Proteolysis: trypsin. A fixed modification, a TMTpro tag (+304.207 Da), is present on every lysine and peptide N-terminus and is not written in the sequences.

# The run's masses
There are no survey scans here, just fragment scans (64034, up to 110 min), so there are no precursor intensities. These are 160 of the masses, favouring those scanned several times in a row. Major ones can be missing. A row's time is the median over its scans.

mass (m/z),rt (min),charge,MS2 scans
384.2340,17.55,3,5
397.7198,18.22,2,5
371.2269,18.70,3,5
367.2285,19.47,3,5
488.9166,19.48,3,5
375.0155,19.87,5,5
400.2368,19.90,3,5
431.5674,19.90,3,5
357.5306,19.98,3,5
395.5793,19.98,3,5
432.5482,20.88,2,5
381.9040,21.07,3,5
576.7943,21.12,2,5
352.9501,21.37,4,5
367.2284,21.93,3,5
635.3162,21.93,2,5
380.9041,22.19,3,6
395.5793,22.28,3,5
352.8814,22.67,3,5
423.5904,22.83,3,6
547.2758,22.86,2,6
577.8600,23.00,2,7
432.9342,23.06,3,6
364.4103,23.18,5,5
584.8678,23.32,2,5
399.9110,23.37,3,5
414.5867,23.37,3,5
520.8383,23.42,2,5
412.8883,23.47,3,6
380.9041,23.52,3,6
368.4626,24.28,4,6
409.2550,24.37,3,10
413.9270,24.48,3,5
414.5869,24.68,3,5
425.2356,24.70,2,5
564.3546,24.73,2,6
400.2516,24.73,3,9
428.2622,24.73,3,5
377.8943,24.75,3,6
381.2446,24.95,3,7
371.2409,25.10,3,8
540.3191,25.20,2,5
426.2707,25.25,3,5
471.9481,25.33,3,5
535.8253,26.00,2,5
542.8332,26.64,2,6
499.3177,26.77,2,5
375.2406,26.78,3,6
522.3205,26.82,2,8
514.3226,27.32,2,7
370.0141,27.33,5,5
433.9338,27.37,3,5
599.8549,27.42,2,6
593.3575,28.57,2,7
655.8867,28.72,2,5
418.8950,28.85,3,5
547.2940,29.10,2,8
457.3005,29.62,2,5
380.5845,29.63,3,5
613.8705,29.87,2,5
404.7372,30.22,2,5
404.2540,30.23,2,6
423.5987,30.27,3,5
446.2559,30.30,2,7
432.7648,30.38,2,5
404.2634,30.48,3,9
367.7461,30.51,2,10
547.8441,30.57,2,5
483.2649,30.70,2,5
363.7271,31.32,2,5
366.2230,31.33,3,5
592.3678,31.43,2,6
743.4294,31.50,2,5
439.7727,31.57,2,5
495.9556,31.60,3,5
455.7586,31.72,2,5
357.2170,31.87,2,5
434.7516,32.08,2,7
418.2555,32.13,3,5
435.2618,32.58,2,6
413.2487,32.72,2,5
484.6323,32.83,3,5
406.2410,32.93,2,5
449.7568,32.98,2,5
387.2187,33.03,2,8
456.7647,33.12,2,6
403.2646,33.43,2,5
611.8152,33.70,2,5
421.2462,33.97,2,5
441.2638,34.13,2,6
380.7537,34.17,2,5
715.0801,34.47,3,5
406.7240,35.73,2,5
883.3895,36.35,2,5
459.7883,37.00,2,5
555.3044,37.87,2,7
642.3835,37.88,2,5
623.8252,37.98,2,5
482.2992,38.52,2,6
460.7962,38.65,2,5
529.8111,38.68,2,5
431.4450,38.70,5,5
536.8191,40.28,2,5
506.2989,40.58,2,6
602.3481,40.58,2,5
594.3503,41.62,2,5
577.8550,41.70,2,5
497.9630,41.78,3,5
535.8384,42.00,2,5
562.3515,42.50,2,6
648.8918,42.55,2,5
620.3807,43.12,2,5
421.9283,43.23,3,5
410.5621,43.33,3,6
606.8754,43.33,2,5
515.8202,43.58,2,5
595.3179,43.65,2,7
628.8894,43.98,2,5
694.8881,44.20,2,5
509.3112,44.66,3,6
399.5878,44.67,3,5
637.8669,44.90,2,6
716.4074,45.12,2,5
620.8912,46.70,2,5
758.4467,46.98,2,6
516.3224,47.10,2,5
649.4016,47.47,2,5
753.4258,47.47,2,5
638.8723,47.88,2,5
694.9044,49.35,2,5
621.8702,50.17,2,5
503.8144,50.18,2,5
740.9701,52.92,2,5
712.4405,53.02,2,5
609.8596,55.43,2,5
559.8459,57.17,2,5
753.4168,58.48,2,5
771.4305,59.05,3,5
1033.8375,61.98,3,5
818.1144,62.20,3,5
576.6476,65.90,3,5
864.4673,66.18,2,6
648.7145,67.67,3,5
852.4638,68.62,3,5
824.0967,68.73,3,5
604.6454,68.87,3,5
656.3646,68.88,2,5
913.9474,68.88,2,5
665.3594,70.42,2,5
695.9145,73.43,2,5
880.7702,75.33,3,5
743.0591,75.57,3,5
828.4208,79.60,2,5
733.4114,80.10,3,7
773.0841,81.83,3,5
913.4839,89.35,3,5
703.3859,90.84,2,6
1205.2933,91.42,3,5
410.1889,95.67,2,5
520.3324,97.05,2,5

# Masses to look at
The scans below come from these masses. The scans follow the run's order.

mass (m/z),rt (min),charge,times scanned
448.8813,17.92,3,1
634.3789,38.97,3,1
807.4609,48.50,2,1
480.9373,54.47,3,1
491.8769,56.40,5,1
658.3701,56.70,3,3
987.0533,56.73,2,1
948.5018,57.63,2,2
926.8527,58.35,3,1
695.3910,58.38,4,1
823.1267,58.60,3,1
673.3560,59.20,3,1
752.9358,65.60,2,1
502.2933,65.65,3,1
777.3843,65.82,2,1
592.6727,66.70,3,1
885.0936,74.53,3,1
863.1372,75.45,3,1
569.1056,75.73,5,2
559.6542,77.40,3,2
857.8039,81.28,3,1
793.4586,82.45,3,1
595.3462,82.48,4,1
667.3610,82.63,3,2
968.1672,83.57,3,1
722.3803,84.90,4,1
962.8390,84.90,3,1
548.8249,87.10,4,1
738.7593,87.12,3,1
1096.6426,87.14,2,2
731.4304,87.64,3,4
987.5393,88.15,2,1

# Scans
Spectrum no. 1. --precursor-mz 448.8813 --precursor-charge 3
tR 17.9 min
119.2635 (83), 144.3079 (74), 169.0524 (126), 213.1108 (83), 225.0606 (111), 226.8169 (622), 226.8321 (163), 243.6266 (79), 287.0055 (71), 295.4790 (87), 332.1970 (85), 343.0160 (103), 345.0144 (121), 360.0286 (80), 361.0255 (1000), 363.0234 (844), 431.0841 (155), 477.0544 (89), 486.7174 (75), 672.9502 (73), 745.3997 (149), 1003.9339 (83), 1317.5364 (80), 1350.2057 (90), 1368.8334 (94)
Best hit: no peptide assigned

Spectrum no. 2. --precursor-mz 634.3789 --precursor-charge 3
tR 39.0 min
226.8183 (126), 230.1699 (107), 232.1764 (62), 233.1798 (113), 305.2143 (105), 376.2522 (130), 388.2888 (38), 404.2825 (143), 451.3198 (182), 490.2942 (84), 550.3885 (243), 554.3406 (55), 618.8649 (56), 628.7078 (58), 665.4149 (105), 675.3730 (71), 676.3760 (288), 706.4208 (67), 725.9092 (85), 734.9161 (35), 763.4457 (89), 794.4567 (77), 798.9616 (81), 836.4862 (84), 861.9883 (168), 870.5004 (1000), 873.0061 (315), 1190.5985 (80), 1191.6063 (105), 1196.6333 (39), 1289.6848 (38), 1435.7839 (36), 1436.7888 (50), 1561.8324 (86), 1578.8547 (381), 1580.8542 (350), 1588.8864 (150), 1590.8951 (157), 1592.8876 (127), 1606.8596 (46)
Best hit: ANGQKEDVK
Assignment confidence: secure
Identified fragments: b7^2+ = 676.3760 | y2 = 550.3885 | y1 = 451.3198 | b1 = 376.2522 | y3 = 665.4149 | tag ion = 305.2143 | y8^2+ = 763.4457 | b8^2+ = 725.9092 | b2 = 490.2942 | y4 = 794.4567 | b4 = 675.3730 | y7^2+ = 706.4208 | precursor-17^3+ = 628.7078 | b6^2+ = 618.8649 | b5^2+ = 554.3406

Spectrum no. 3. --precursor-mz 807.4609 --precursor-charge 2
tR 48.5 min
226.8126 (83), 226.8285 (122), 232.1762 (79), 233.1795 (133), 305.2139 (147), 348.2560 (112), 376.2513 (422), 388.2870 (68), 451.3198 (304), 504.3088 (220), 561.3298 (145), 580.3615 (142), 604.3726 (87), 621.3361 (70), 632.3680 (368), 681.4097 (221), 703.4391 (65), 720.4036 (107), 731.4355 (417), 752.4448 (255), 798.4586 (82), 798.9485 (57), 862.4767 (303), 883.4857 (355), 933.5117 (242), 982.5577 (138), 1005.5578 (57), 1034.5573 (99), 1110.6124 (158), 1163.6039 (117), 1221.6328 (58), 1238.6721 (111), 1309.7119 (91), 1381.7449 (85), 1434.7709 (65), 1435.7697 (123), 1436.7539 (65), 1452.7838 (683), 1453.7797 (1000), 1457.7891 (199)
Best hit: AQGAVMATEK
Assignment confidence: secure
Identified fragments: b1 = 376.2513 | b5 = 731.4355 | b4 = 632.3680 | y5 = 883.4857 | y1 = 451.3198 | b6 = 862.4767 | y4 = 752.4448 | b7 = 933.5117 | y3 = 681.4097 | b2 = 504.3088 | y8 = 1110.6124 | tag ion = 305.2139 | b3 = 561.3298 | y2 = 580.3615 | y6 = 982.5577 | b9 = 1163.6039 | a1 = 348.2560 | y9 = 1238.6721 | b8 = 1034.5573 | a4 = 604.3726 | precursor-18^2+ = 798.4586 | a5 = 703.4391 | precursor-17^2+ = 798.9485

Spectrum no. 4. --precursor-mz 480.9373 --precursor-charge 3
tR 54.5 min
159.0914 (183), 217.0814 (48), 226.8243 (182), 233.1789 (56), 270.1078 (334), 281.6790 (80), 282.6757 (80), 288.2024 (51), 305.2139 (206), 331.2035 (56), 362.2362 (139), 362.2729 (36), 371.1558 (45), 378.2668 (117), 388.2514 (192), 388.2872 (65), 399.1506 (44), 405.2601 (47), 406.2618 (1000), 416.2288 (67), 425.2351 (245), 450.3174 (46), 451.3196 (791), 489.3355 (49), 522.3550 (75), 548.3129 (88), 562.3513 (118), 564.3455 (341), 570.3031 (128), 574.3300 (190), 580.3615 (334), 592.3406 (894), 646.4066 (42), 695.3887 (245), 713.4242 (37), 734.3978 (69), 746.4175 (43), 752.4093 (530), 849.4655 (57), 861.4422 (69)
Best hit: TWPGDEK
Assignment confidence: secure
Identified fragments: b1 = 406.2618 | b2 = 592.3406 | y1 = 451.3196 | y4 = 752.4093 | a2 = 564.3455 | internal PGD = 270.1078 | y2 = 580.3615 | y5^2+ = 425.2351 | y3 = 695.3887 | tag ion = 305.2139 | b2-18 = 574.3300 | Imm-W = 159.0914 | y2-18 = 562.3513 | a1 = 378.2668 | y2-18^2+ = 281.6790 | y4-18 = 734.3978 | b5 = 861.4422 | y5-18^2+ = 416.2288 | y5 = 849.4655 | internal PGDE = 399.1506 | b4 = 746.4175

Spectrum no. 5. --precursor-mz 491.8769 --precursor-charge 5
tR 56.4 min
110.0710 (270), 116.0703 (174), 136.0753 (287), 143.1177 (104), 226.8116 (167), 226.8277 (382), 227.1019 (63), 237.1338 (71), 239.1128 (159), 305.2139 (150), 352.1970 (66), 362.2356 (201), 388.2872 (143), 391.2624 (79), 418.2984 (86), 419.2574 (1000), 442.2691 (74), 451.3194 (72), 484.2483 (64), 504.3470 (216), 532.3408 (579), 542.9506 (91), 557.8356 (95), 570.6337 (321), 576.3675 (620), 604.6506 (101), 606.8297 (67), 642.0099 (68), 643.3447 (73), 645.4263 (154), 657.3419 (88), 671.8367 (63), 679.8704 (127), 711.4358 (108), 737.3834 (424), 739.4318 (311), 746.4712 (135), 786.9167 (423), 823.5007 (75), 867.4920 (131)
Best hit: GGILTHVDDEERHKAGI
Assignment confidence: secure
Identified fragments: b2 = 419.2574 | b3 = 532.3408 | y10^2+ = 737.3834 | y11^2+ = 786.9167 | y12^3+ = 570.6337 | Imm-H = 110.0710 | a3 = 504.3470 | b1 = 362.2356 | internal TH = 239.1128 | b4 = 645.4263 | tag ion = 305.2139 | b5 = 746.4712 | y9^2+ = 679.8704 | y7^2+ = 557.8356 | b12^3+ = 542.9506 | a2 = 391.2624 | b6^2+ = 442.2691 | internal HV = 237.1338 | y14^3+ = 642.0099 | b9^2+ = 606.8297 | internal LTH = 352.1970

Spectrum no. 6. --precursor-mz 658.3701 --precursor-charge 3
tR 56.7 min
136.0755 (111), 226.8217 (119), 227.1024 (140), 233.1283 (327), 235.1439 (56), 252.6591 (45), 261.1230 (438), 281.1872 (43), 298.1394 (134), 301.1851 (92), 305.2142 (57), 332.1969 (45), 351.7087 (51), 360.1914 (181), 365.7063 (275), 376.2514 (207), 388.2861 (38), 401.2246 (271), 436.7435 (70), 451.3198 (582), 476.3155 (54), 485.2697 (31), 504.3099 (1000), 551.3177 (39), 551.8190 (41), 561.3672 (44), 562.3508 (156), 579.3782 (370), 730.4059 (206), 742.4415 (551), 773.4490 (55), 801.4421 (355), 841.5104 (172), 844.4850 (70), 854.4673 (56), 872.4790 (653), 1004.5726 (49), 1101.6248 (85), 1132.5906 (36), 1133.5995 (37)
Best hit: AQPEAAPYVYQK
Assignment confidence: secure
Identified fragments: b2 = 504.3099 | b6 = 872.4790 | y1 = 451.3198 | y3 = 742.4415 | internal PY = 261.1230 | y2 = 579.3782 | b5 = 801.4421 | internal PY-28 = 233.1283 | b1 = 376.2514 | b4 = 730.4059 | internal PYV = 360.1914 | y4 = 841.5104 | y2-17 = 562.3508 | internal PE = 227.1024 | internal PEA = 298.1394 | Imm-Y = 136.0755 | y6 = 1101.6248 | a6 = 844.4850 | tag ion = 305.2142 | b6-18 = 854.4673 | a5 = 773.4490 | a2 = 476.3155 | y5 = 1004.5726 | y2-18 = 561.3672 | y6^2+ isotope = 551.8190 | y6^2+ = 551.3177 | b8 isotope = 1133.5995 | b8 = 1132.5906

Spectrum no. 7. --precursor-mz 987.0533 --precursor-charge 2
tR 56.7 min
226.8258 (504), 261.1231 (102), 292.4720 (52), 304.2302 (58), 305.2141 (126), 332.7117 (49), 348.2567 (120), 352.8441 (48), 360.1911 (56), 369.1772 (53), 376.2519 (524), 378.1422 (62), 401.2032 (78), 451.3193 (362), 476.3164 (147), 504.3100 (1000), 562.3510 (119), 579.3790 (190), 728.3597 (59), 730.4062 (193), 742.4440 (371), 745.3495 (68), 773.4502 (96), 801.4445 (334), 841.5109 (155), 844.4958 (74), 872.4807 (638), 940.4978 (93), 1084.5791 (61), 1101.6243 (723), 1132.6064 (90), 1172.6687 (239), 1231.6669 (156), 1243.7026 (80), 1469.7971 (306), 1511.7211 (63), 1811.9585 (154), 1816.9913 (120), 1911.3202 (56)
Same neutral mass as scan 6, at another charge and at about the same time. Shared peaks include scan 6's b5, b6, b8, y1, y2, y3, y4 and y6.
Best hit: AQPEAAPYVYQK
Assignment confidence: secure
Identified fragments: b2 = 504.3100 | y6 = 1101.6243 | b6 = 872.4807 | b1 = 376.2519 | y3 = 742.4440 | y1 = 451.3193 | b5 = 801.4445 | y10 = 1469.7971 | y7 = 1172.6687 | b4 = 730.4062 | y2 = 579.3790 | b9 = 1231.6669 | y4 = 841.5109 | a2 = 476.3164 | tag ion = 305.2141 | a1 = 348.2567 | y2-17 = 562.3510 | internal PY = 261.1231 | a5 = 773.4502 | b8 = 1132.6064 | y8 = 1243.7026 | internal PYV = 360.1911 | internal PEAA = 369.1772

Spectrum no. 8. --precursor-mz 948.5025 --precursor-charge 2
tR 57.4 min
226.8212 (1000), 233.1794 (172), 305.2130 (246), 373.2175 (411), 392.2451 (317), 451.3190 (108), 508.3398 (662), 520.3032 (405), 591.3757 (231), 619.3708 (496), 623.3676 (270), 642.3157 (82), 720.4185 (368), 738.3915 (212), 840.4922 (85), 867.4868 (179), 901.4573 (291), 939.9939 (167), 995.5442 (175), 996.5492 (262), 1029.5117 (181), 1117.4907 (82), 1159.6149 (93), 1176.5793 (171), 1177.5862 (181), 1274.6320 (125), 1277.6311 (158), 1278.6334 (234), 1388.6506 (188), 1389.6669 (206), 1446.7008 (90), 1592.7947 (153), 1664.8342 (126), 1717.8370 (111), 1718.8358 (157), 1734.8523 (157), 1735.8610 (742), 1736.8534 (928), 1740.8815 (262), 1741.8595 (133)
Best hit: SQVTFQYDDGK
Assignment confidence: secure
Identified fragments: y2 = 508.3398 | b3 = 619.3708 | b2 = 520.3032 | b4 = 720.4185 | b1 = 392.2451 | y5 = 901.4573 | y3 = 623.3676 | tag ion = 305.2130 | y8 isotope = 1278.6334 | a3 = 591.3757 | y4 = 738.3915 | b9 = 1388.6506 | y7 isotope = 1177.5862 | y6 = 1029.5117 | b5 = 867.4868 | b6 = 995.5442 | y7 = 1176.5793 | precursor-17^2+ = 939.9939 | y8 = 1277.6311 | y1 = 451.3190

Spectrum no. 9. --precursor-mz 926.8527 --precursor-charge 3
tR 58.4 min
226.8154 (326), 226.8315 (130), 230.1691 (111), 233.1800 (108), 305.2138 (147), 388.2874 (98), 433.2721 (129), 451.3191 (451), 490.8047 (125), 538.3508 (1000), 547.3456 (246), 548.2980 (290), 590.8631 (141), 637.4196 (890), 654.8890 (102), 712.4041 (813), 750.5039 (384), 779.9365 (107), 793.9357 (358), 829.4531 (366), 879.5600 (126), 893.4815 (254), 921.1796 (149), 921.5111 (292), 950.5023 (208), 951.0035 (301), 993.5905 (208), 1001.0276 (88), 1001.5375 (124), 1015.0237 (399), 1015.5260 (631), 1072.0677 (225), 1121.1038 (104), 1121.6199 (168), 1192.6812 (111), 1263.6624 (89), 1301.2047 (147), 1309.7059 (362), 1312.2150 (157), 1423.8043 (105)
Best hit: QDKISQDYAQNEIVSK
Assignment confidence: secure
Identified fragments: y2 = 538.3508 | y3 = 637.4196 | b7^2+ = 712.4041 | b12^2+ isotope = 1015.5260 | y1 = 451.3191 | b12^2+ = 1015.0237 | y4 = 750.5039 | b9^2+ = 829.4531 | b8^2+ = 793.9357 | b11^2+ isotope = 951.0035 | precursor-17^3+ isotope = 921.5111 | b2 = 548.2980 | b10^2+ = 893.4815 | b4^2+ = 547.3456 | b11^2+ = 950.5023 | y6 = 993.5905 | precursor-17^3+ = 921.1796 | tag ion = 305.2138 | b5^2+ = 590.8631 | b1 = 433.2721 | b3^2+ = 490.8047 | y8 = 1192.6812 | b7 = 1423.8043 | b14^2+ = 1121.1038 | b6^2+ = 654.8890

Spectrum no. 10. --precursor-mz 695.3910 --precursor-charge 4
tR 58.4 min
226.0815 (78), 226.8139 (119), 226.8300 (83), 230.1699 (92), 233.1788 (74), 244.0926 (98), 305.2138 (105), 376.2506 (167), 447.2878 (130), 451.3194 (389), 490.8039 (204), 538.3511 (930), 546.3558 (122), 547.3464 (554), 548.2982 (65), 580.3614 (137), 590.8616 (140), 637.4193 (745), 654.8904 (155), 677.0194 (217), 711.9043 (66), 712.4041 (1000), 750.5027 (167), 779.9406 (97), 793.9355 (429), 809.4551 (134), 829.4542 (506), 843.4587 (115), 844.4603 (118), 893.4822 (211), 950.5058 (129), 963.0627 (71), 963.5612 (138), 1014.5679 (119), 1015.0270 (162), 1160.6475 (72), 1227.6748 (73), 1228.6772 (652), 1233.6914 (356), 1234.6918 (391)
Same neutral mass as scan 9, at another charge and at about the same time. The peaks in common include scan 9's b9^2+, b10^2+, b11^2+, b12^2+, y1, y2, y3 and y4.
Best hit: QDKISQDYAQNEIVSK
Assignment confidence: secure
Identified fragments: b7^2+ = 712.4041 | y2 = 538.3511 | y3 = 637.4193 | b4^2+ = 547.3464 | b9^2+ = 829.4542 | b8^2+ = 793.9355 | y1 = 451.3194 | b10^2+ = 893.4822 | b3^2+ = 490.8039 | y4 = 750.5027 | b12^2+ = 1015.0270 | b6^2+ = 654.8904 | b5^2+ = 590.8616 | b11^2+ = 950.5058 | tag ion = 305.2138 | internal QD = 244.0926 | b2 = 548.2982

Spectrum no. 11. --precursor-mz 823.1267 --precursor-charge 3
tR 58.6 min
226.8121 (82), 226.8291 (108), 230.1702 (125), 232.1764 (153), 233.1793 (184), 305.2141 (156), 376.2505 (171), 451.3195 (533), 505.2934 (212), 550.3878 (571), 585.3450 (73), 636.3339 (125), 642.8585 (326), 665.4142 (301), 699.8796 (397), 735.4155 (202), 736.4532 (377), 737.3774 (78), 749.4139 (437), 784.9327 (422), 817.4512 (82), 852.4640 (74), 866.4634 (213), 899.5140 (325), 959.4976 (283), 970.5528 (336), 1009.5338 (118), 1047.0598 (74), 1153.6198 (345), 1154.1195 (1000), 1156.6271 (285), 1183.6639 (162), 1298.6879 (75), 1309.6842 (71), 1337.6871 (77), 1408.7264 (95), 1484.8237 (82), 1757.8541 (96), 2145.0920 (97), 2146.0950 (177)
Best hit: AEMTKDNVAYADVK
Assignment confidence: secure
Identified fragments: y2 = 550.3878 | y1 = 451.3195 | b8^2+ = 749.4139 | b9^2+ = 784.9327 | b7^2+ = 699.8796 | y4 = 736.4532 | y6 = 970.5528 | b6^2+ = 642.8585 | y5 = 899.5140 | y3 = 665.4142 | b12^2+ = 959.4976 | b10^2+ = 866.4634 | b2 = 505.2934 | b1 = 376.2505 | y8 = 1183.6639 | tag ion = 305.2141 | b3 = 636.3339 | precursor-17^3+ = 817.4512 | b4 = 737.3774 | y9 = 1298.6879 | b5^2+ = 585.3450

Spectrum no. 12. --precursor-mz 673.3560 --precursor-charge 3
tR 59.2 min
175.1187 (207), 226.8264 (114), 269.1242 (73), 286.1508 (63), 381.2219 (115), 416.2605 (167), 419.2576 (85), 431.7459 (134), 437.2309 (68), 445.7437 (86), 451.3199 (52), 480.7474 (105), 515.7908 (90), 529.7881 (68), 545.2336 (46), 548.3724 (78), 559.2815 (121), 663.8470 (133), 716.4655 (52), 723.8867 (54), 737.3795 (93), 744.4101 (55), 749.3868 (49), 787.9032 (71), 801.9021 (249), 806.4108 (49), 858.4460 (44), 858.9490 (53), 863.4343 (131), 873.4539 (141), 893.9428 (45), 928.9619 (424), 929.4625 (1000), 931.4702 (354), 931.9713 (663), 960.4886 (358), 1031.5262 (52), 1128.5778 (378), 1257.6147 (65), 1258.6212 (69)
Best hit: NWREPAPGGGFELQR
Assignment confidence: secure
Identified fragments: y11 = 1128.5778 | y9 = 960.4886 | b12^2+ = 801.9021 | y1 = 175.1187 | y3 = 416.2605 | b4-17 = 873.4539 | b10^2+ = 663.8470 | y8 = 863.4343 | b3^2+ = 381.2219 | y9^2+ = 480.7474 | b11^2+ = 737.3795 | b4^2+ = 445.7437 | b1 = 419.2576 | internal PGGG = 269.1242 | y12 isotope = 1258.6212 | b6^2+ = 529.7881 | b4-17^2+ = 437.2309 | y12 = 1257.6147 | y2-17 = 286.1508 | b3-17 = 744.4101 | b13^2+ isotope = 858.9490 | y10 = 1031.5262 | y6 = 749.3868 | y7 = 806.4108 | internal PGGGFE = 545.2336 | b13^2+ = 858.4460

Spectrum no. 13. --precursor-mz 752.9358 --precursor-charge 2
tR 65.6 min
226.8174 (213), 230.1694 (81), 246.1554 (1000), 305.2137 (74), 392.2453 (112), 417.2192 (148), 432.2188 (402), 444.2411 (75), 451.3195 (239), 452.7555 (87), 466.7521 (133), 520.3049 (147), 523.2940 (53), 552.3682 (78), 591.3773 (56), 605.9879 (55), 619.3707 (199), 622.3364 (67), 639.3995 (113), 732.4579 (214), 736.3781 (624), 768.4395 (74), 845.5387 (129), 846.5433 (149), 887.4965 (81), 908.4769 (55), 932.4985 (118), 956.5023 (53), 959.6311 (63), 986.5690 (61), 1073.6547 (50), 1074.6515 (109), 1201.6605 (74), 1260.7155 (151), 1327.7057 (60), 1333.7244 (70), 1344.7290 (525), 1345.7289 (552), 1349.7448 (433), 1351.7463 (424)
Best hit: SQVLLIDADAR
Assignment confidence: secure
Identified fragments: y2 = 246.1554 | y4 = 432.2188 | b4 = 732.4579 | b3 = 619.3707 | b2 = 520.3049 | b5 = 845.5387 | b1 = 392.2453 | tag ion = 305.2137 | a3 = 591.3773 | b7 = 1073.6547
Apparently also in the isolation window: TTDNPVLVGTGMESTK/3 at m/z 753.41, with y1 = 451.3195 | y2 = 552.3682 | b3 = 622.3364 | y3 = 639.3995 | b4 = 736.3781 | y4 = 768.4395 | b6 = 932.4985 | y6 = 956.5023

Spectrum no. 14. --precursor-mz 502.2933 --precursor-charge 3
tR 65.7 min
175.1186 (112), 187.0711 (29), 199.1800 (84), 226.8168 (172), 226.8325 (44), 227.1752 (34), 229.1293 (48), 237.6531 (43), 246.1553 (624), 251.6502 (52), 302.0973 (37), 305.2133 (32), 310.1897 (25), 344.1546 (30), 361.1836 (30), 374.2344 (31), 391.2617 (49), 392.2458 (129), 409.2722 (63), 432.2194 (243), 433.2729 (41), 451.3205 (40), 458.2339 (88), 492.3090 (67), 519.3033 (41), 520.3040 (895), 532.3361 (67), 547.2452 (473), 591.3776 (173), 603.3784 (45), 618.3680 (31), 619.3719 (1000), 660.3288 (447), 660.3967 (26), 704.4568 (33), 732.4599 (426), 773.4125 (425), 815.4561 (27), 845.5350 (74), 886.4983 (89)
The same neutral mass as scan 13, at another charge and at about the same time. Shared peaks include that scan's b1, b2, b3, b4, b5, y2 and y4.
Best hit: SQVLLIDADAR
Assignment confidence: secure
Identified fragments: b3 = 619.3719 | b2 = 520.3040 | y2 = 246.1553 | y5 = 547.2452 | y6 = 660.3288 | b4 = 732.4599 | y7 = 773.4125 | y4 = 432.2194 | a3 = 591.3776 | b1 = 392.2458 | y1 = 175.1186 | y8 = 886.4983 | internal LL-28 = 199.1800 | b5 = 845.5350 | a2 = 492.3090 | y2-17 = 229.1293 | internal DAD = 302.0973 | internal LL = 227.1752 | a4 = 704.4568 | tag ion = 305.2133 | y3-17 = 344.1546 | y3 = 361.1836 | internal DA = 187.0711

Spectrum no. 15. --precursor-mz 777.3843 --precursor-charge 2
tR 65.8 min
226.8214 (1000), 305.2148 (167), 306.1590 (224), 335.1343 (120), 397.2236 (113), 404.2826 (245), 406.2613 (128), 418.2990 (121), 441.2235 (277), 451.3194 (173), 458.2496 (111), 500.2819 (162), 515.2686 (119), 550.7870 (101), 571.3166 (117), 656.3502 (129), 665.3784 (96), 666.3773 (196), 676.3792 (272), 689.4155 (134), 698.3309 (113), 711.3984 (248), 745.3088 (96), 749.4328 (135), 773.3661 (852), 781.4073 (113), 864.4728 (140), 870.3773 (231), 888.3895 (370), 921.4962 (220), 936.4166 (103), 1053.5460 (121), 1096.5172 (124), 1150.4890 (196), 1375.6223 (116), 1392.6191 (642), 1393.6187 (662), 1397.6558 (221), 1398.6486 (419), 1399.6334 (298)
Best hit: VFDDGNGSPWR
Assignment confidence: uncertain
Identified fragments: y7 = 773.3661 | y8 = 888.3895 | y3-17 = 441.2235 | b1 = 404.2826 | y8-18 = 870.3773 | y10 = 1150.4890 | b3 = 666.3773 | tag ion = 305.2148 | b8 = 1096.5172 | y6-18 = 698.3309 | b4 = 781.4073 | y3 = 458.2496

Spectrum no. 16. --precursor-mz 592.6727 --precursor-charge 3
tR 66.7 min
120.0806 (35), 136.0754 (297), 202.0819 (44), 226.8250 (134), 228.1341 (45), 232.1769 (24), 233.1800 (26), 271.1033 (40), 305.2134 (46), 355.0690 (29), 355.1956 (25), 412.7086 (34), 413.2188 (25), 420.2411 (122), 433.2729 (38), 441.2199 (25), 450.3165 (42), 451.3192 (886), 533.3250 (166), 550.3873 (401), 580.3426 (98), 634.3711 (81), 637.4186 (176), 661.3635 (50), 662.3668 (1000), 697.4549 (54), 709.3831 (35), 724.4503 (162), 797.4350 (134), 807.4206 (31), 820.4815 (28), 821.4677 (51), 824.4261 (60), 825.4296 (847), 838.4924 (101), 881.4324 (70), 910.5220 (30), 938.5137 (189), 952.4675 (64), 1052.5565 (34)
Best hit: DLEYLNSSVK
Assignment confidence: secure
Identified fragments: b3 = 662.3668 | y1 = 451.3192 | b4 = 825.4296 | y2 = 550.3873 | Imm-Y = 136.0754 | b5 = 938.5137 | y3 = 637.4186 | b2 = 533.3250 | y4 = 724.4503 | a4 = 797.4350 | b1 = 420.2411 | y5 = 838.4924 | a3 = 634.3711 | y5-17 = 821.4677 | tag ion = 305.2134 | internal LN = 228.1341 | internal NS = 202.0819 | b6 = 1052.5565 | b4-18 = 807.4206 | a5 = 910.5220 | y5-18 = 820.4815

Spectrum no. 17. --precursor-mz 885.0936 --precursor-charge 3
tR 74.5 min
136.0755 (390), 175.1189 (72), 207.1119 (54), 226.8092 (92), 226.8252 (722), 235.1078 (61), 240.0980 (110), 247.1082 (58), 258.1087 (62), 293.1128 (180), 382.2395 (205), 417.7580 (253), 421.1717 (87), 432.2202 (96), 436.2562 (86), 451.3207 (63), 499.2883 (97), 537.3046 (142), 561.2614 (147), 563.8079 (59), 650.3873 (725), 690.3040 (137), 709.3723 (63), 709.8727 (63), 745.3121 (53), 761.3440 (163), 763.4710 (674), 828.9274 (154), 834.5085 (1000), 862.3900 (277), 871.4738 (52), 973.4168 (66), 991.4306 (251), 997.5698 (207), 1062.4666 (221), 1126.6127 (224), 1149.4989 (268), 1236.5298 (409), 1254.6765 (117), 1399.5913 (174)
Best hit: MTLIAYEQYSSAETAEEQER
Assignment confidence: secure
Identified fragments: b5 = 834.5085 | b3 = 650.3873 | b4 = 763.4710 | y11 = 1236.5298 | Imm-Y = 136.0755 | y7 = 862.3900 | y10 = 1149.4989 | y8 = 991.4306 | b7 = 1126.6127 | y9 = 1062.4666 | b6 = 997.5698 | internal YE = 293.1128 | y12 = 1399.5913 | y6 = 761.3440 | y4 = 561.2614 | b2 = 537.3046 | y5 = 690.3040 | b8 = 1254.6765 | internal EQ-18 = 240.0980 | y3 = 432.2202 | internal YEQ = 421.1717 | b1 = 436.2562 | y1 = 175.1189 | y8-18 = 973.4168 | internal EQ = 258.1087 | internal AY = 235.1078 | internal AY-28 = 207.1119

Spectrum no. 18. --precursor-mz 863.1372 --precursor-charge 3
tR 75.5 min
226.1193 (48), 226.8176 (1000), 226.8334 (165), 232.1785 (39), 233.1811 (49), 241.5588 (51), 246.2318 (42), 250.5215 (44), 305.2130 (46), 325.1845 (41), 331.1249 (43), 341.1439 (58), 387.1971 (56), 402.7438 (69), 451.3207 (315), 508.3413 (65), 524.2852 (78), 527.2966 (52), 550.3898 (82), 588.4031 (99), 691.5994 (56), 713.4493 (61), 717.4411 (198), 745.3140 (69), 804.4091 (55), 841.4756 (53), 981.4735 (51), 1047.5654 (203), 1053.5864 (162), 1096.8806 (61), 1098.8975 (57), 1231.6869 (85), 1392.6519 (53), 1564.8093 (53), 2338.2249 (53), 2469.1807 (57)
Best hit: GLIESQDIAVGM[Oxidation]PQDYVK
Assignment confidence: probable
Identified fragments: y1 = 451.3207 | b7 = 1047.5654 | b4 = 717.4411 | y6 = 1053.5864 | b3 = 588.4031 | b9 = 1231.6869 | y2 = 550.3898 | y3 = 713.4493 | internal PQD = 341.1439 | y6^2+ = 527.2966 | tag ion = 305.2130 | internal SQD = 331.1249

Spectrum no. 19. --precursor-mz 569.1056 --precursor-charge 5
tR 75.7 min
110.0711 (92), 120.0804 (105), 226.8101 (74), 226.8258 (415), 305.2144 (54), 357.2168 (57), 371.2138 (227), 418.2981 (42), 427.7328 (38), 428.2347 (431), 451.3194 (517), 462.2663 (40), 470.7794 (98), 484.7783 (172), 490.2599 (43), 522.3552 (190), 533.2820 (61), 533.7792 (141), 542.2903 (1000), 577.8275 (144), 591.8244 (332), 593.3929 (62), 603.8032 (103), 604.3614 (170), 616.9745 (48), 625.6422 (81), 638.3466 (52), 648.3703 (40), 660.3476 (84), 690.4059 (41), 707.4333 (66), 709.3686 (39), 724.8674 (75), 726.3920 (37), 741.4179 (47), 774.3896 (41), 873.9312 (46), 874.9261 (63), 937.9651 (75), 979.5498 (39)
Best hit: LGEHNIDVLEGNEQFINAAK, carrying a sodium ion in place of a proton (+21.982 Da) at an undetermined site
Assignment confidence: probable
Identified fragments: b7^2+ = 542.2903 | y1 = 451.3194 | b5^2+ = 428.2347 | b8^2+ = 591.8244 | b4^2+ = 371.2138 | y2 = 522.3552 | b6^2+ = 484.7783 | b3 = 604.3614 | b7-17^2+ = 533.7792 | Imm-F = 120.0804 | Imm-H = 110.0711 | b14^2+ = 937.9651 | y4 = 707.4333 | y3 = 593.3929 | b7-18^2+ = 533.2820 | tag ion = 305.2144 | b4 = 741.4179 | b13^2+ = 873.9312 | b1 = 418.2981 | y4-17 = 690.4059 | b9^2+ = 648.3703 | y10^2+ = 709.3686

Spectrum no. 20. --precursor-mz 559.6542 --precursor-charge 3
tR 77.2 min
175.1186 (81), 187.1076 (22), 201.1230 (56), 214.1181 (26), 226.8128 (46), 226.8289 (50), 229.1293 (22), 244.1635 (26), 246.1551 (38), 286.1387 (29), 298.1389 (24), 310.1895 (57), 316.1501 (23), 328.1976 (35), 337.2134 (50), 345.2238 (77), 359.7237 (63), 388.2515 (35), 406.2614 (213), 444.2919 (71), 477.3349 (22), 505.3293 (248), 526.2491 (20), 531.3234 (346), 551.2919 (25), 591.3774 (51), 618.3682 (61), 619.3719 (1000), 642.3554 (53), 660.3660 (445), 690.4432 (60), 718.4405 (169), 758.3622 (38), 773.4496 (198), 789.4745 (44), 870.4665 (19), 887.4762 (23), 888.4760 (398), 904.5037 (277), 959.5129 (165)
Best hit: TVNVADIESVVAR
Assignment confidence: secure
Identified fragments: b3 = 619.3719 | y6 = 660.3660 | y8 = 888.4760 | y5 = 531.3234 | b6 = 904.5037 | b2 = 505.3293 | b1 = 406.2614 | y7 = 773.4496 | b4 = 718.4405 | y9 = 959.5129 | y1 = 175.1186 | y3 = 345.2238 | y4 = 444.2919 | a4 = 690.4432 | y6-18 = 642.3554 | a3 = 591.3774 | b5 = 789.4745 | y2 = 246.1551 | y3-17 = 328.1976 | internal VAD = 286.1387 | internal VN = 214.1181 | internal ESV-18 = 298.1389 | internal ESV = 316.1501 | b6-17 = 887.4762 | internal SV = 187.1076 | a2 = 477.3349 | y2-17 = 229.1293 | y8-18 = 870.4665

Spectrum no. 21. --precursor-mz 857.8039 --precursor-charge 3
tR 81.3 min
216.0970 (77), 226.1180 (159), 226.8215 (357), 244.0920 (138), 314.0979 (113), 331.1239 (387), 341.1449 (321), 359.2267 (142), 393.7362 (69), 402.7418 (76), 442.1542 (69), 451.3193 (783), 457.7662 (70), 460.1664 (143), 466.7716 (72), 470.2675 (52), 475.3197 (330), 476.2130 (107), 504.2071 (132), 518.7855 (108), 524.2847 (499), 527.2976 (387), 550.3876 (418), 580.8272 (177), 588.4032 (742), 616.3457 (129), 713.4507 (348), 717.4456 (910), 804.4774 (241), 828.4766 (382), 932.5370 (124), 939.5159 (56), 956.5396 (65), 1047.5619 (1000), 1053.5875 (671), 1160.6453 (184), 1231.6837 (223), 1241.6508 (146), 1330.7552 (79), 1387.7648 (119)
Relative to scan 18, the neutral mass is about 16.00 Da lighter. The peaks in common include that scan's b4, b7, b9, y1, y2, y3, y6 and y6^2+.
Best hit: GLIESQDIAVGMPQDYVK
Assignment confidence: secure
Identified fragments: b7 = 1047.5619 | b4 = 717.4456 | y1 = 451.3193 | b3 = 588.4032 | y6 = 1053.5875 | y2 = 550.3876 | internal SQD = 331.1239 | y6^2+ = 527.2976 | y4 = 828.4766 | y3 = 713.4507 | b2 = 475.3197 | internal PQD = 341.1449 | b5 = 804.4774 | b9 = 1231.6837 | b8 = 1160.6453 | internal PQ = 226.1180 | y8 = 1241.6508 | internal ESQD = 460.1664 | internal QD = 244.0920 | internal PQDY = 504.2071 | b6 = 932.5370 | b11 = 1387.7648 | y6-17^2+ = 518.7855 | b10 = 1330.7552 | internal SQ = 216.0970 | y5 = 956.5396 | y5-17 = 939.5159

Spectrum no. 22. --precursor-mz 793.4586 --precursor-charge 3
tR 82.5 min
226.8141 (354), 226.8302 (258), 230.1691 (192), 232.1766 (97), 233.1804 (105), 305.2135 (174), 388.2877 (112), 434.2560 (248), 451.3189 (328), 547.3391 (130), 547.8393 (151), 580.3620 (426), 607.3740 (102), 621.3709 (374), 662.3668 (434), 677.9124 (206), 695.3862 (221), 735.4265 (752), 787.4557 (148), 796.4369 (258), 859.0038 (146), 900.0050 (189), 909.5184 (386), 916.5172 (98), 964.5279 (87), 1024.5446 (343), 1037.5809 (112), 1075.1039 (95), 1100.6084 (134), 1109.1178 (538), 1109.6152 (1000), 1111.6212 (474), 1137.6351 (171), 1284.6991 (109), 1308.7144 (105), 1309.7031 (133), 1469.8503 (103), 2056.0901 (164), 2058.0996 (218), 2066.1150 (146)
Best hit: EIDKFIDLTDEK
Assignment confidence: secure
Identified fragments: b7^2+ = 735.4265 | b3 = 662.3668 | y2 = 580.3620 | y5 = 909.5184 | b5^2+ = 621.3709 | y6 = 1024.5446 | y1 = 451.3189 | y4 = 796.4369 | b1 = 434.2560 | y3 = 695.3862 | b6^2+ = 677.9124 | b10^2+ = 900.0050 | tag ion = 305.2135 | y7 = 1137.6351 | b4^2+ = 547.8393 | precursor-18^3+ = 787.4557 | y9^2+ = 859.0038 | b2 = 547.3391 | y8 = 1284.6991 | b7 = 1469.8503 | y10^2+ = 916.5172 | b11^2+ = 964.5279

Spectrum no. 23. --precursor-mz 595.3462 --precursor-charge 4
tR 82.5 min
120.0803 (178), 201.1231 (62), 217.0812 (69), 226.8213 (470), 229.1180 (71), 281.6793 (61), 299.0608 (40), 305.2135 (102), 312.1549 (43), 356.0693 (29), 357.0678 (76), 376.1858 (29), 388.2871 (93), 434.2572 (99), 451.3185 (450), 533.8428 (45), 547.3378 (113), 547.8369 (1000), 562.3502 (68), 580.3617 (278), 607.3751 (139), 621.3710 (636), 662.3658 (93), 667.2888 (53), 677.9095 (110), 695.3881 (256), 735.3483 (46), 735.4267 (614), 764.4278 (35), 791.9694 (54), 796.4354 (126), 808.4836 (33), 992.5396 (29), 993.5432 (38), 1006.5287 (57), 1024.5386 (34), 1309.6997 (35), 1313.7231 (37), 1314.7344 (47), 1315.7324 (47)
The same neutral mass as scan 22, in a different charge state and at about the same time. The peaks in common include scan 22's b5^2+, b6^2+, b7^2+, y1, y2, y3, y4 and y6.
Best hit: EIDKFIDLTDEK
Assignment confidence: secure
Identified fragments: b4^2+ = 547.8369 | b5^2+ = 621.3710 | b7^2+ = 735.4267 | y1 = 451.3185 | y2 = 580.3617 | y3 = 695.3881 | Imm-F = 120.0803 | y4 = 796.4354 | b2 = 547.3378 | b6^2+ = 677.9095 | tag ion = 305.2135 | b1 = 434.2572 | b3 = 662.3658 | internal ID = 229.1180 | internal TD = 217.0812 | y2-18 = 562.3502 | internal ID-28 = 201.1231 | y2-18^2+ = 281.6793 | y6-18 = 1006.5287 | b8^2+ = 791.9694 | y6 = 1024.5386 | internal IDKF = 808.4836 | internal FID = 376.1858

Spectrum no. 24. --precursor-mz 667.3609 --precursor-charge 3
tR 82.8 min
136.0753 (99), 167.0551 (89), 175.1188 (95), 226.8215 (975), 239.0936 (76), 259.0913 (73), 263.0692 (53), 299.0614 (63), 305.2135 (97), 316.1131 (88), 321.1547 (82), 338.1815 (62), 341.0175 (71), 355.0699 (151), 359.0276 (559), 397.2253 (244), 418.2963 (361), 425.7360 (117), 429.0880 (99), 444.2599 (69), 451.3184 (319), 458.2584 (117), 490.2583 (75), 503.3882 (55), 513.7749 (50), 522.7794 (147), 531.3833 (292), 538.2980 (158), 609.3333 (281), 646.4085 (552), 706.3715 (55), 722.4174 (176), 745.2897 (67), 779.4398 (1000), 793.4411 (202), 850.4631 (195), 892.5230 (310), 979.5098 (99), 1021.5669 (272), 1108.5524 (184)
Best hit: LIDM[Oxidation]GEEIGLATVYR
Assignment confidence: secure
Identified fragments: y7 = 779.4398 | b3 = 646.4085 | b1 = 418.2963 | y8 = 892.5230 | b2 = 531.3833 | y5 = 609.3333 | y9 = 1021.5669 | b4 = 793.4411 | b5 = 850.4631 | b7 = 1108.5524 | y6 = 722.4174 | y4 = 538.2980 | Imm-Y = 136.0753 | b6 = 979.5098 | tag ion = 305.2135 | y1 = 175.1188 | internal GEE = 316.1131 | y2-17 = 321.1547 | internal EE = 259.0913 | y2 = 338.1815 | a2 = 503.3882 | internal DM[Oxidation] = 263.0692

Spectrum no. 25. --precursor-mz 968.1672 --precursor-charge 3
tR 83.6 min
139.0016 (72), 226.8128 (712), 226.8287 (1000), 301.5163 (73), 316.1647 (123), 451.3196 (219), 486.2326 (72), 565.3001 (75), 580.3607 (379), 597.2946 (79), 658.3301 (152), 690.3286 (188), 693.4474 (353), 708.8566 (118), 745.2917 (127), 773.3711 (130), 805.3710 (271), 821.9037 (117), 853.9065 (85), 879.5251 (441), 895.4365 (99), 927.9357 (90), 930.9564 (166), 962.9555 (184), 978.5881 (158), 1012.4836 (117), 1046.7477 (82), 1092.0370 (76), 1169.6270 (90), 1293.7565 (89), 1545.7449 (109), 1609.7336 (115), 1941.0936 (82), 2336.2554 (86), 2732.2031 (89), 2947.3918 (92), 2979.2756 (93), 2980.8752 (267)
Best hit: RQQEM[Oxidation]EAADTEPFAVWLEK
Assignment confidence: secure
Identified fragments: y4 = 879.5251 | y2 = 580.3607 | y3 = 693.4474 | b11^2+ = 805.3710 | y1 = 451.3196 | b9^2+ = 690.3286 | b14^2+ = 962.9555 | y5 = 978.5881 | internal PFA = 316.1647 | b15^2+ = 1012.4836 | b11 = 1609.7336 | b11-64 = 1545.7449 | y8 = 1293.7565 | b12^2+ = 853.9065 | b7^2+ = 597.2946

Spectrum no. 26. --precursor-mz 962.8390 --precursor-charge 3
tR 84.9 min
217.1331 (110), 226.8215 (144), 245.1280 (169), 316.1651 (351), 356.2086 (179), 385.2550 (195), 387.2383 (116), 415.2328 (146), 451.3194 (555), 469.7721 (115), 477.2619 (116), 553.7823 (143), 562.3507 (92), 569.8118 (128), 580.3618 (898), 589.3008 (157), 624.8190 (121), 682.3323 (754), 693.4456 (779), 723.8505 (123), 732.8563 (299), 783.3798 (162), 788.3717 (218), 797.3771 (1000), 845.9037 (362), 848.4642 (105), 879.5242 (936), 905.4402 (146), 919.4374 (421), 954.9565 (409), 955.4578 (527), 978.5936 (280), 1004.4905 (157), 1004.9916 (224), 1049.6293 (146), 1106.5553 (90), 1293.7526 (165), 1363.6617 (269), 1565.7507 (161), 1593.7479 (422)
Against scan 25, the neutral mass is about 15.98 Da lighter. Shared peaks include scan 25's y1, y2, y3, y4, y5 and y8. Shifted by that mass, divided by the ion's charge: that scan's b7^2+ to 589.3008, b9^2+ to 682.3323, b11 to 1593.7479, b11^2+ to 797.3771, b12^2+ to 845.9037.
Best hit: RQQEMEAADTEPFAVWLEK
Assignment confidence: secure
Identified fragments: b11^2+ = 797.3771 | y4 = 879.5242 | y2 = 580.3618 | y3 = 693.4456 | b9^2+ = 682.3323 | y1 = 451.3194 | b14^2+ isotope = 955.4578 | b11 = 1593.7479 | b13^2+ = 919.4374 | b14^2+ = 954.9565 | b12^2+ = 845.9037 | internal PFA = 316.1651 | b10^2+ = 732.8563 | y5 = 978.5936 | b9 = 1363.6617 | b15^2+ isotope = 1004.9916 | b11-18^2+ = 788.3717 | internal PF = 245.1280 | y8 = 1293.7526 | a11 = 1565.7507 | b15^2+ = 1004.4905 | b7^2+ = 589.3008 | internal PFAV = 415.2328 | y6 = 1049.6293 | b6^2+ = 553.7823 | b10-18^2+ = 723.8505 | b8^2+ = 624.8190 | internal PF-28 = 217.1331 | y2-18 = 562.3507 | b6 = 1106.5553

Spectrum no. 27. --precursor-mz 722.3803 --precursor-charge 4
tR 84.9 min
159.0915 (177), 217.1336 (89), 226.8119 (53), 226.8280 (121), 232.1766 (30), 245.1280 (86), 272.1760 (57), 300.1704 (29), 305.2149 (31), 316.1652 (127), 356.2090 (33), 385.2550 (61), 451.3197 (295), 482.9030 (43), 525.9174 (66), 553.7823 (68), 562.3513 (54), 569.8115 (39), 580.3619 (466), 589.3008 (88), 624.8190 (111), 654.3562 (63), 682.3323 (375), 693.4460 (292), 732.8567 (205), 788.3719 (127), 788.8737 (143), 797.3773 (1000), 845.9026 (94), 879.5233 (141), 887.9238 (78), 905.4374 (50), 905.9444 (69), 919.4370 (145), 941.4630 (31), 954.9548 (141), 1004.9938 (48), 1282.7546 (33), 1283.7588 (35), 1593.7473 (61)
Same neutral mass as scan 26, in a different charge state and at about the same time. The peaks in common include scan 26's b11^2+, b12^2+, b13^2+, b14^2+, y1, y2, y3 and y4.
Best hit: RQQEMEAADTEPFAVWLEK
Assignment confidence: secure
Identified fragments: b11^2+ = 797.3773 | y2 = 580.3619 | b9^2+ = 682.3323 | y1 = 451.3197 | y3 = 693.4460 | b10^2+ = 732.8567 | Imm-W = 159.0915 | b13^2+ = 919.4370 | b11-18^2+ isotope = 788.8737 | b14^2+ = 954.9548 | y4 = 879.5233 | b11-18^2+ = 788.3719 | internal PFA = 316.1652 | b8^2+ = 624.8190 | b12^2+ = 845.9026 | internal PF-28 = 217.1336 | b7^2+ = 589.3008 | internal PF = 245.1280 | b6^2+ = 553.7823 | b11 = 1593.7473 | internal WL-28 = 272.1760 | y2-18 = 562.3513 | tag ion = 305.2149 | internal WL = 300.1704

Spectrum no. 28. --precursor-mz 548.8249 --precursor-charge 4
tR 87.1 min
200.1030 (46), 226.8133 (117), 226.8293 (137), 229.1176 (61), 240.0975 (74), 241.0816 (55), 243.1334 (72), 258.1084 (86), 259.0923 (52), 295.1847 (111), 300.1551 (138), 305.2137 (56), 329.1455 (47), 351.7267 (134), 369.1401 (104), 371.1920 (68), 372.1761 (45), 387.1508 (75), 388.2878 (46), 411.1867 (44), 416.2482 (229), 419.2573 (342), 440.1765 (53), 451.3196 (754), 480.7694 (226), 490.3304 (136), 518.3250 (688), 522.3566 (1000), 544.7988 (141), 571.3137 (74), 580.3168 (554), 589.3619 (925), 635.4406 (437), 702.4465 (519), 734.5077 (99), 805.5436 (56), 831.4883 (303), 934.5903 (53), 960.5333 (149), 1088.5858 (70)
Best hit: NVALEEQAVEAVLAK
Assignment confidence: secure
Identified fragments: y2 = 522.3566 | b3 = 589.3619 | y1 = 451.3196 | b2 = 518.3250 | b4 = 702.4465 | y3 = 635.4406 | b1 = 419.2573 | b5 = 831.4883 | b6 = 960.5333 | internal AVE = 300.1551 | a2 = 490.3304 | internal EEQ-18 = 369.1401 | y4 = 734.5077 | internal EQ = 258.1084 | internal EEQ = 387.1508 | internal EQ-18 = 240.0975 | internal LE = 243.1334 | b7 = 1088.5858 | internal AVEA = 371.1920 | internal VE = 229.1176 | tag ion = 305.2137 | y5 = 805.5436 | internal EE-18 = 241.0816 | y6 = 934.5903 | internal EE = 259.0923 | internal EQA = 329.1455 | internal QA = 200.1030 | internal LEE = 372.1761

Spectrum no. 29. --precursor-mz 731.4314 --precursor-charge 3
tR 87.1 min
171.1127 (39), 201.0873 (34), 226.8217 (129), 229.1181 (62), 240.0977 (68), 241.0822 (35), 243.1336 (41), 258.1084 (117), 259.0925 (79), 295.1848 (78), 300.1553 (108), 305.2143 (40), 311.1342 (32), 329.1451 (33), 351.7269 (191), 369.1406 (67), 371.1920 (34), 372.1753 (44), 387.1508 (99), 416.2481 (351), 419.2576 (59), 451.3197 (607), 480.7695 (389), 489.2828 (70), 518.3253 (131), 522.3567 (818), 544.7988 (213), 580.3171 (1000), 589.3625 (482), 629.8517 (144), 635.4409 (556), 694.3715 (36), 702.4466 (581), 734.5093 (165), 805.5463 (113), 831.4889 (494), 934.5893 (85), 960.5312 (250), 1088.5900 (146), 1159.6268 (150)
Same neutral mass as scan 28, in a different charge state and at about the same time. Recurring here: scan 28's b6, b7, y1, y2, y3, y4, y5 and y6.
Best hit: NVALEEQAVEAVLAK
Assignment confidence: secure
Identified fragments: y2 = 522.3567 | y1 = 451.3197 | b4 = 702.4466 | y3 = 635.4409 | b5 = 831.4889 | b3 = 589.3625 | b6 = 960.5312 | y4 = 734.5093 | b8 = 1159.6268 | b7 = 1088.5900 | b2 = 518.3253 | internal EQ = 258.1084 | y5 = 805.5463 | internal AVE = 300.1553 | internal EEQ = 387.1508 | y6 = 934.5893 | internal EE = 259.0925 | internal EQ-18 = 240.0977 | internal EEQ-18 = 369.1406 | internal VE = 229.1181 | b1 = 419.2576 | internal LEE = 372.1753 | internal LE = 243.1336 | tag ion = 305.2143 | internal VA = 171.1127 | internal EE-18 = 241.0822 | internal EA = 201.0873 | internal AVEA = 371.1920 | internal EQA = 329.1451 | internal EQA-18 = 311.1342

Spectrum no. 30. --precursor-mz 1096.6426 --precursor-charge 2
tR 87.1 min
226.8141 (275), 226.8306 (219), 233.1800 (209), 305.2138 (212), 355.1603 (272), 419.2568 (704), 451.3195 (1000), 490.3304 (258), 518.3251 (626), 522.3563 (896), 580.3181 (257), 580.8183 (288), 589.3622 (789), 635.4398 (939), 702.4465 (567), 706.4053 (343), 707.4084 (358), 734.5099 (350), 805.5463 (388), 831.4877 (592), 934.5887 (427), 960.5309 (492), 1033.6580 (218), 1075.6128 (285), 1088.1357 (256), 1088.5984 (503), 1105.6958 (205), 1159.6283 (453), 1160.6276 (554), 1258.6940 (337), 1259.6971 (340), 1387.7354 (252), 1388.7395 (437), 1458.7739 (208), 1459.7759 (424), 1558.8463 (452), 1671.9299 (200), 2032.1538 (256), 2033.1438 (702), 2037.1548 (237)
Same neutral mass as scan 28, in a different charge state and at about the same time. Shared peaks include that scan's b6, b7, y1, y2, y3, y4, y5 and y6.
Best hit: NVALEEQAVEAVLAK
Assignment confidence: secure
Identified fragments: y1 = 451.3195 | y3 = 635.4398 | y2 = 522.3563 | b3 = 589.3622 | b1 = 419.2568 | b2 = 518.3251 | b5 = 831.4877 | b4 = 702.4465 | b8 isotope = 1160.6276 | b7 = 1088.5984 | b6 = 960.5309 | b8 = 1159.6283 | y6 = 934.5887 | y5 = 805.5463 | y4 = 734.5099 | b9 isotope = 1259.6971 | b9 = 1258.6940 | a2 = 490.3304 | precursor-17^2+ = 1088.1357 | b10 = 1387.7354 | y7 = 1033.6580 | tag ion = 305.2138 | b11 = 1458.7739

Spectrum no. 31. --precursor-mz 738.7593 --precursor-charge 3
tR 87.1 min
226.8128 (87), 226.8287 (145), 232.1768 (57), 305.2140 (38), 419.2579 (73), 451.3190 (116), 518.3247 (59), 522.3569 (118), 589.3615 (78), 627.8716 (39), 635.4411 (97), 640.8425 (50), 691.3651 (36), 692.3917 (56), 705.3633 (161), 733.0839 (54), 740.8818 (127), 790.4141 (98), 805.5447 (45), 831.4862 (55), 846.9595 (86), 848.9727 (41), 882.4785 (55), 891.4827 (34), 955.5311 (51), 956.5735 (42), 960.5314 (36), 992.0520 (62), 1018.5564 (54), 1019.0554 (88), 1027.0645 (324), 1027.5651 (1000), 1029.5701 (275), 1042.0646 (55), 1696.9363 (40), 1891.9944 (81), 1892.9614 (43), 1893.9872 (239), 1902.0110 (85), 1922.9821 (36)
Relative to scan 29, the neutral mass is about 21.98 Da heavier. Shared peaks include scan 29's b2, b3, b5, b6, y1, y2, y3 and y5. Shifted by that mass: scan 29's y6 to 956.5735.
Best hit: NVALEEQAVEAVLAK plus a sodium ion in place of a proton (+21.982 Da), site not determined
Assignment confidence: probable
Identified fragments: y2 = 522.3569 | y1 = 451.3190 | y3 = 635.4411 | b3 = 589.3615 | b1 = 419.2579 | b2 = 518.3247 | y10^2+ = 692.3917 | b5 = 831.4862 | precursor-17^3+ = 733.0839 | y5 = 805.5447 | y6 = 956.5735 | y13^2+ = 848.9727 | y13 = 1696.9363 | y9^2+ = 627.8716 | tag ion = 305.2140 | b6 = 960.5314

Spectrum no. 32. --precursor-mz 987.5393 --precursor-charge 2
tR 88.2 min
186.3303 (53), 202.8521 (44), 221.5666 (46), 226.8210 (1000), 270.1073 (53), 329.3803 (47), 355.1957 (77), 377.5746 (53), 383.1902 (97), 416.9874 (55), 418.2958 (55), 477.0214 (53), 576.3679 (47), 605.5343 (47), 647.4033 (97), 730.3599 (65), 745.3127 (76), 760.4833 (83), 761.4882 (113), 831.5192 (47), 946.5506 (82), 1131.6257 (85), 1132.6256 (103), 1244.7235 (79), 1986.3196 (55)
Best hit: IASAIAN[Deamidated]GQIPDGLLSE
Assignment confidence: secure
Identified fragments: b9 isotope = 1132.6256 | internal IPDG = 383.1902 | b4 = 647.4033 | b9 = 1131.6257 | b5 = 760.4833 | b7 = 946.5506 | b10 = 1244.7235 | y7 = 730.3599 | b1 = 418.2958 | internal PDG = 270.1073 | b6 = 831.5192 | b3 = 576.3679

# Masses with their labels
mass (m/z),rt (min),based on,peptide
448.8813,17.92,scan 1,unknown
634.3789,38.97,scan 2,ANGQKEDVK
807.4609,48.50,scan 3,AQGAVMATEK
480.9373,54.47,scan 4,TWPGDEK
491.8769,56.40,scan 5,GGILTHVDDEERHKAGI
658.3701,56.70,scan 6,AQPEAAPYVYQK
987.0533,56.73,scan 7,AQPEAAPYVYQK
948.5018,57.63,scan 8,SQVTFQYDDGK
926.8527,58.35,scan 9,QDKISQDYAQNEIVSK
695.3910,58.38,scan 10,QDKISQDYAQNEIVSK
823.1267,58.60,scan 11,AEMTKDNVAYADVK
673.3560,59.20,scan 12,NWREPAPGGGFELQR
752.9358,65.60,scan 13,SQVLLIDADAR
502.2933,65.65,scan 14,SQVLLIDADAR
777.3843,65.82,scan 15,VFDDGNGSPWR (uncertain)
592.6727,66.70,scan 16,DLEYLNSSVK
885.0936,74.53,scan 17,MTLIAYEQYSSAETAEEQER
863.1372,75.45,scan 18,GLIESQDIAVGM[Oxidation]PQDYVK
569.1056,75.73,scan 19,"LGEHNIDVLEGNEQFINAAK and a sodium ion in place of a proton (+21.982 Da), position not fixed by the fragments"
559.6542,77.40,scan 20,TVNVADIESVVAR
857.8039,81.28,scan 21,GLIESQDIAVGMPQDYVK
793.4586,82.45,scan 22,EIDKFIDLTDEK
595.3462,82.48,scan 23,EIDKFIDLTDEK
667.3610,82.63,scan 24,LIDM[Oxidation]GEEIGLATVYR
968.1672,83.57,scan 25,RQQEM[Oxidation]EAADTEPFAVWLEK
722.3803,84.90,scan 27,RQQEMEAADTEPFAVWLEK
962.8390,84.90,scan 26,RQQEMEAADTEPFAVWLEK
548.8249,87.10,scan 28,NVALEEQAVEAVLAK
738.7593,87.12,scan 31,NVALEEQAVEAVLAK with a sodium ion in place of a proton (+21.982 Da) (unlocalised)
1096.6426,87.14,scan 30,NVALEEQAVEAVLAK
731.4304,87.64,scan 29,NVALEEQAVEAVLAK
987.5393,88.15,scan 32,IASAIAN[Deamidated]GQIPDGLLSE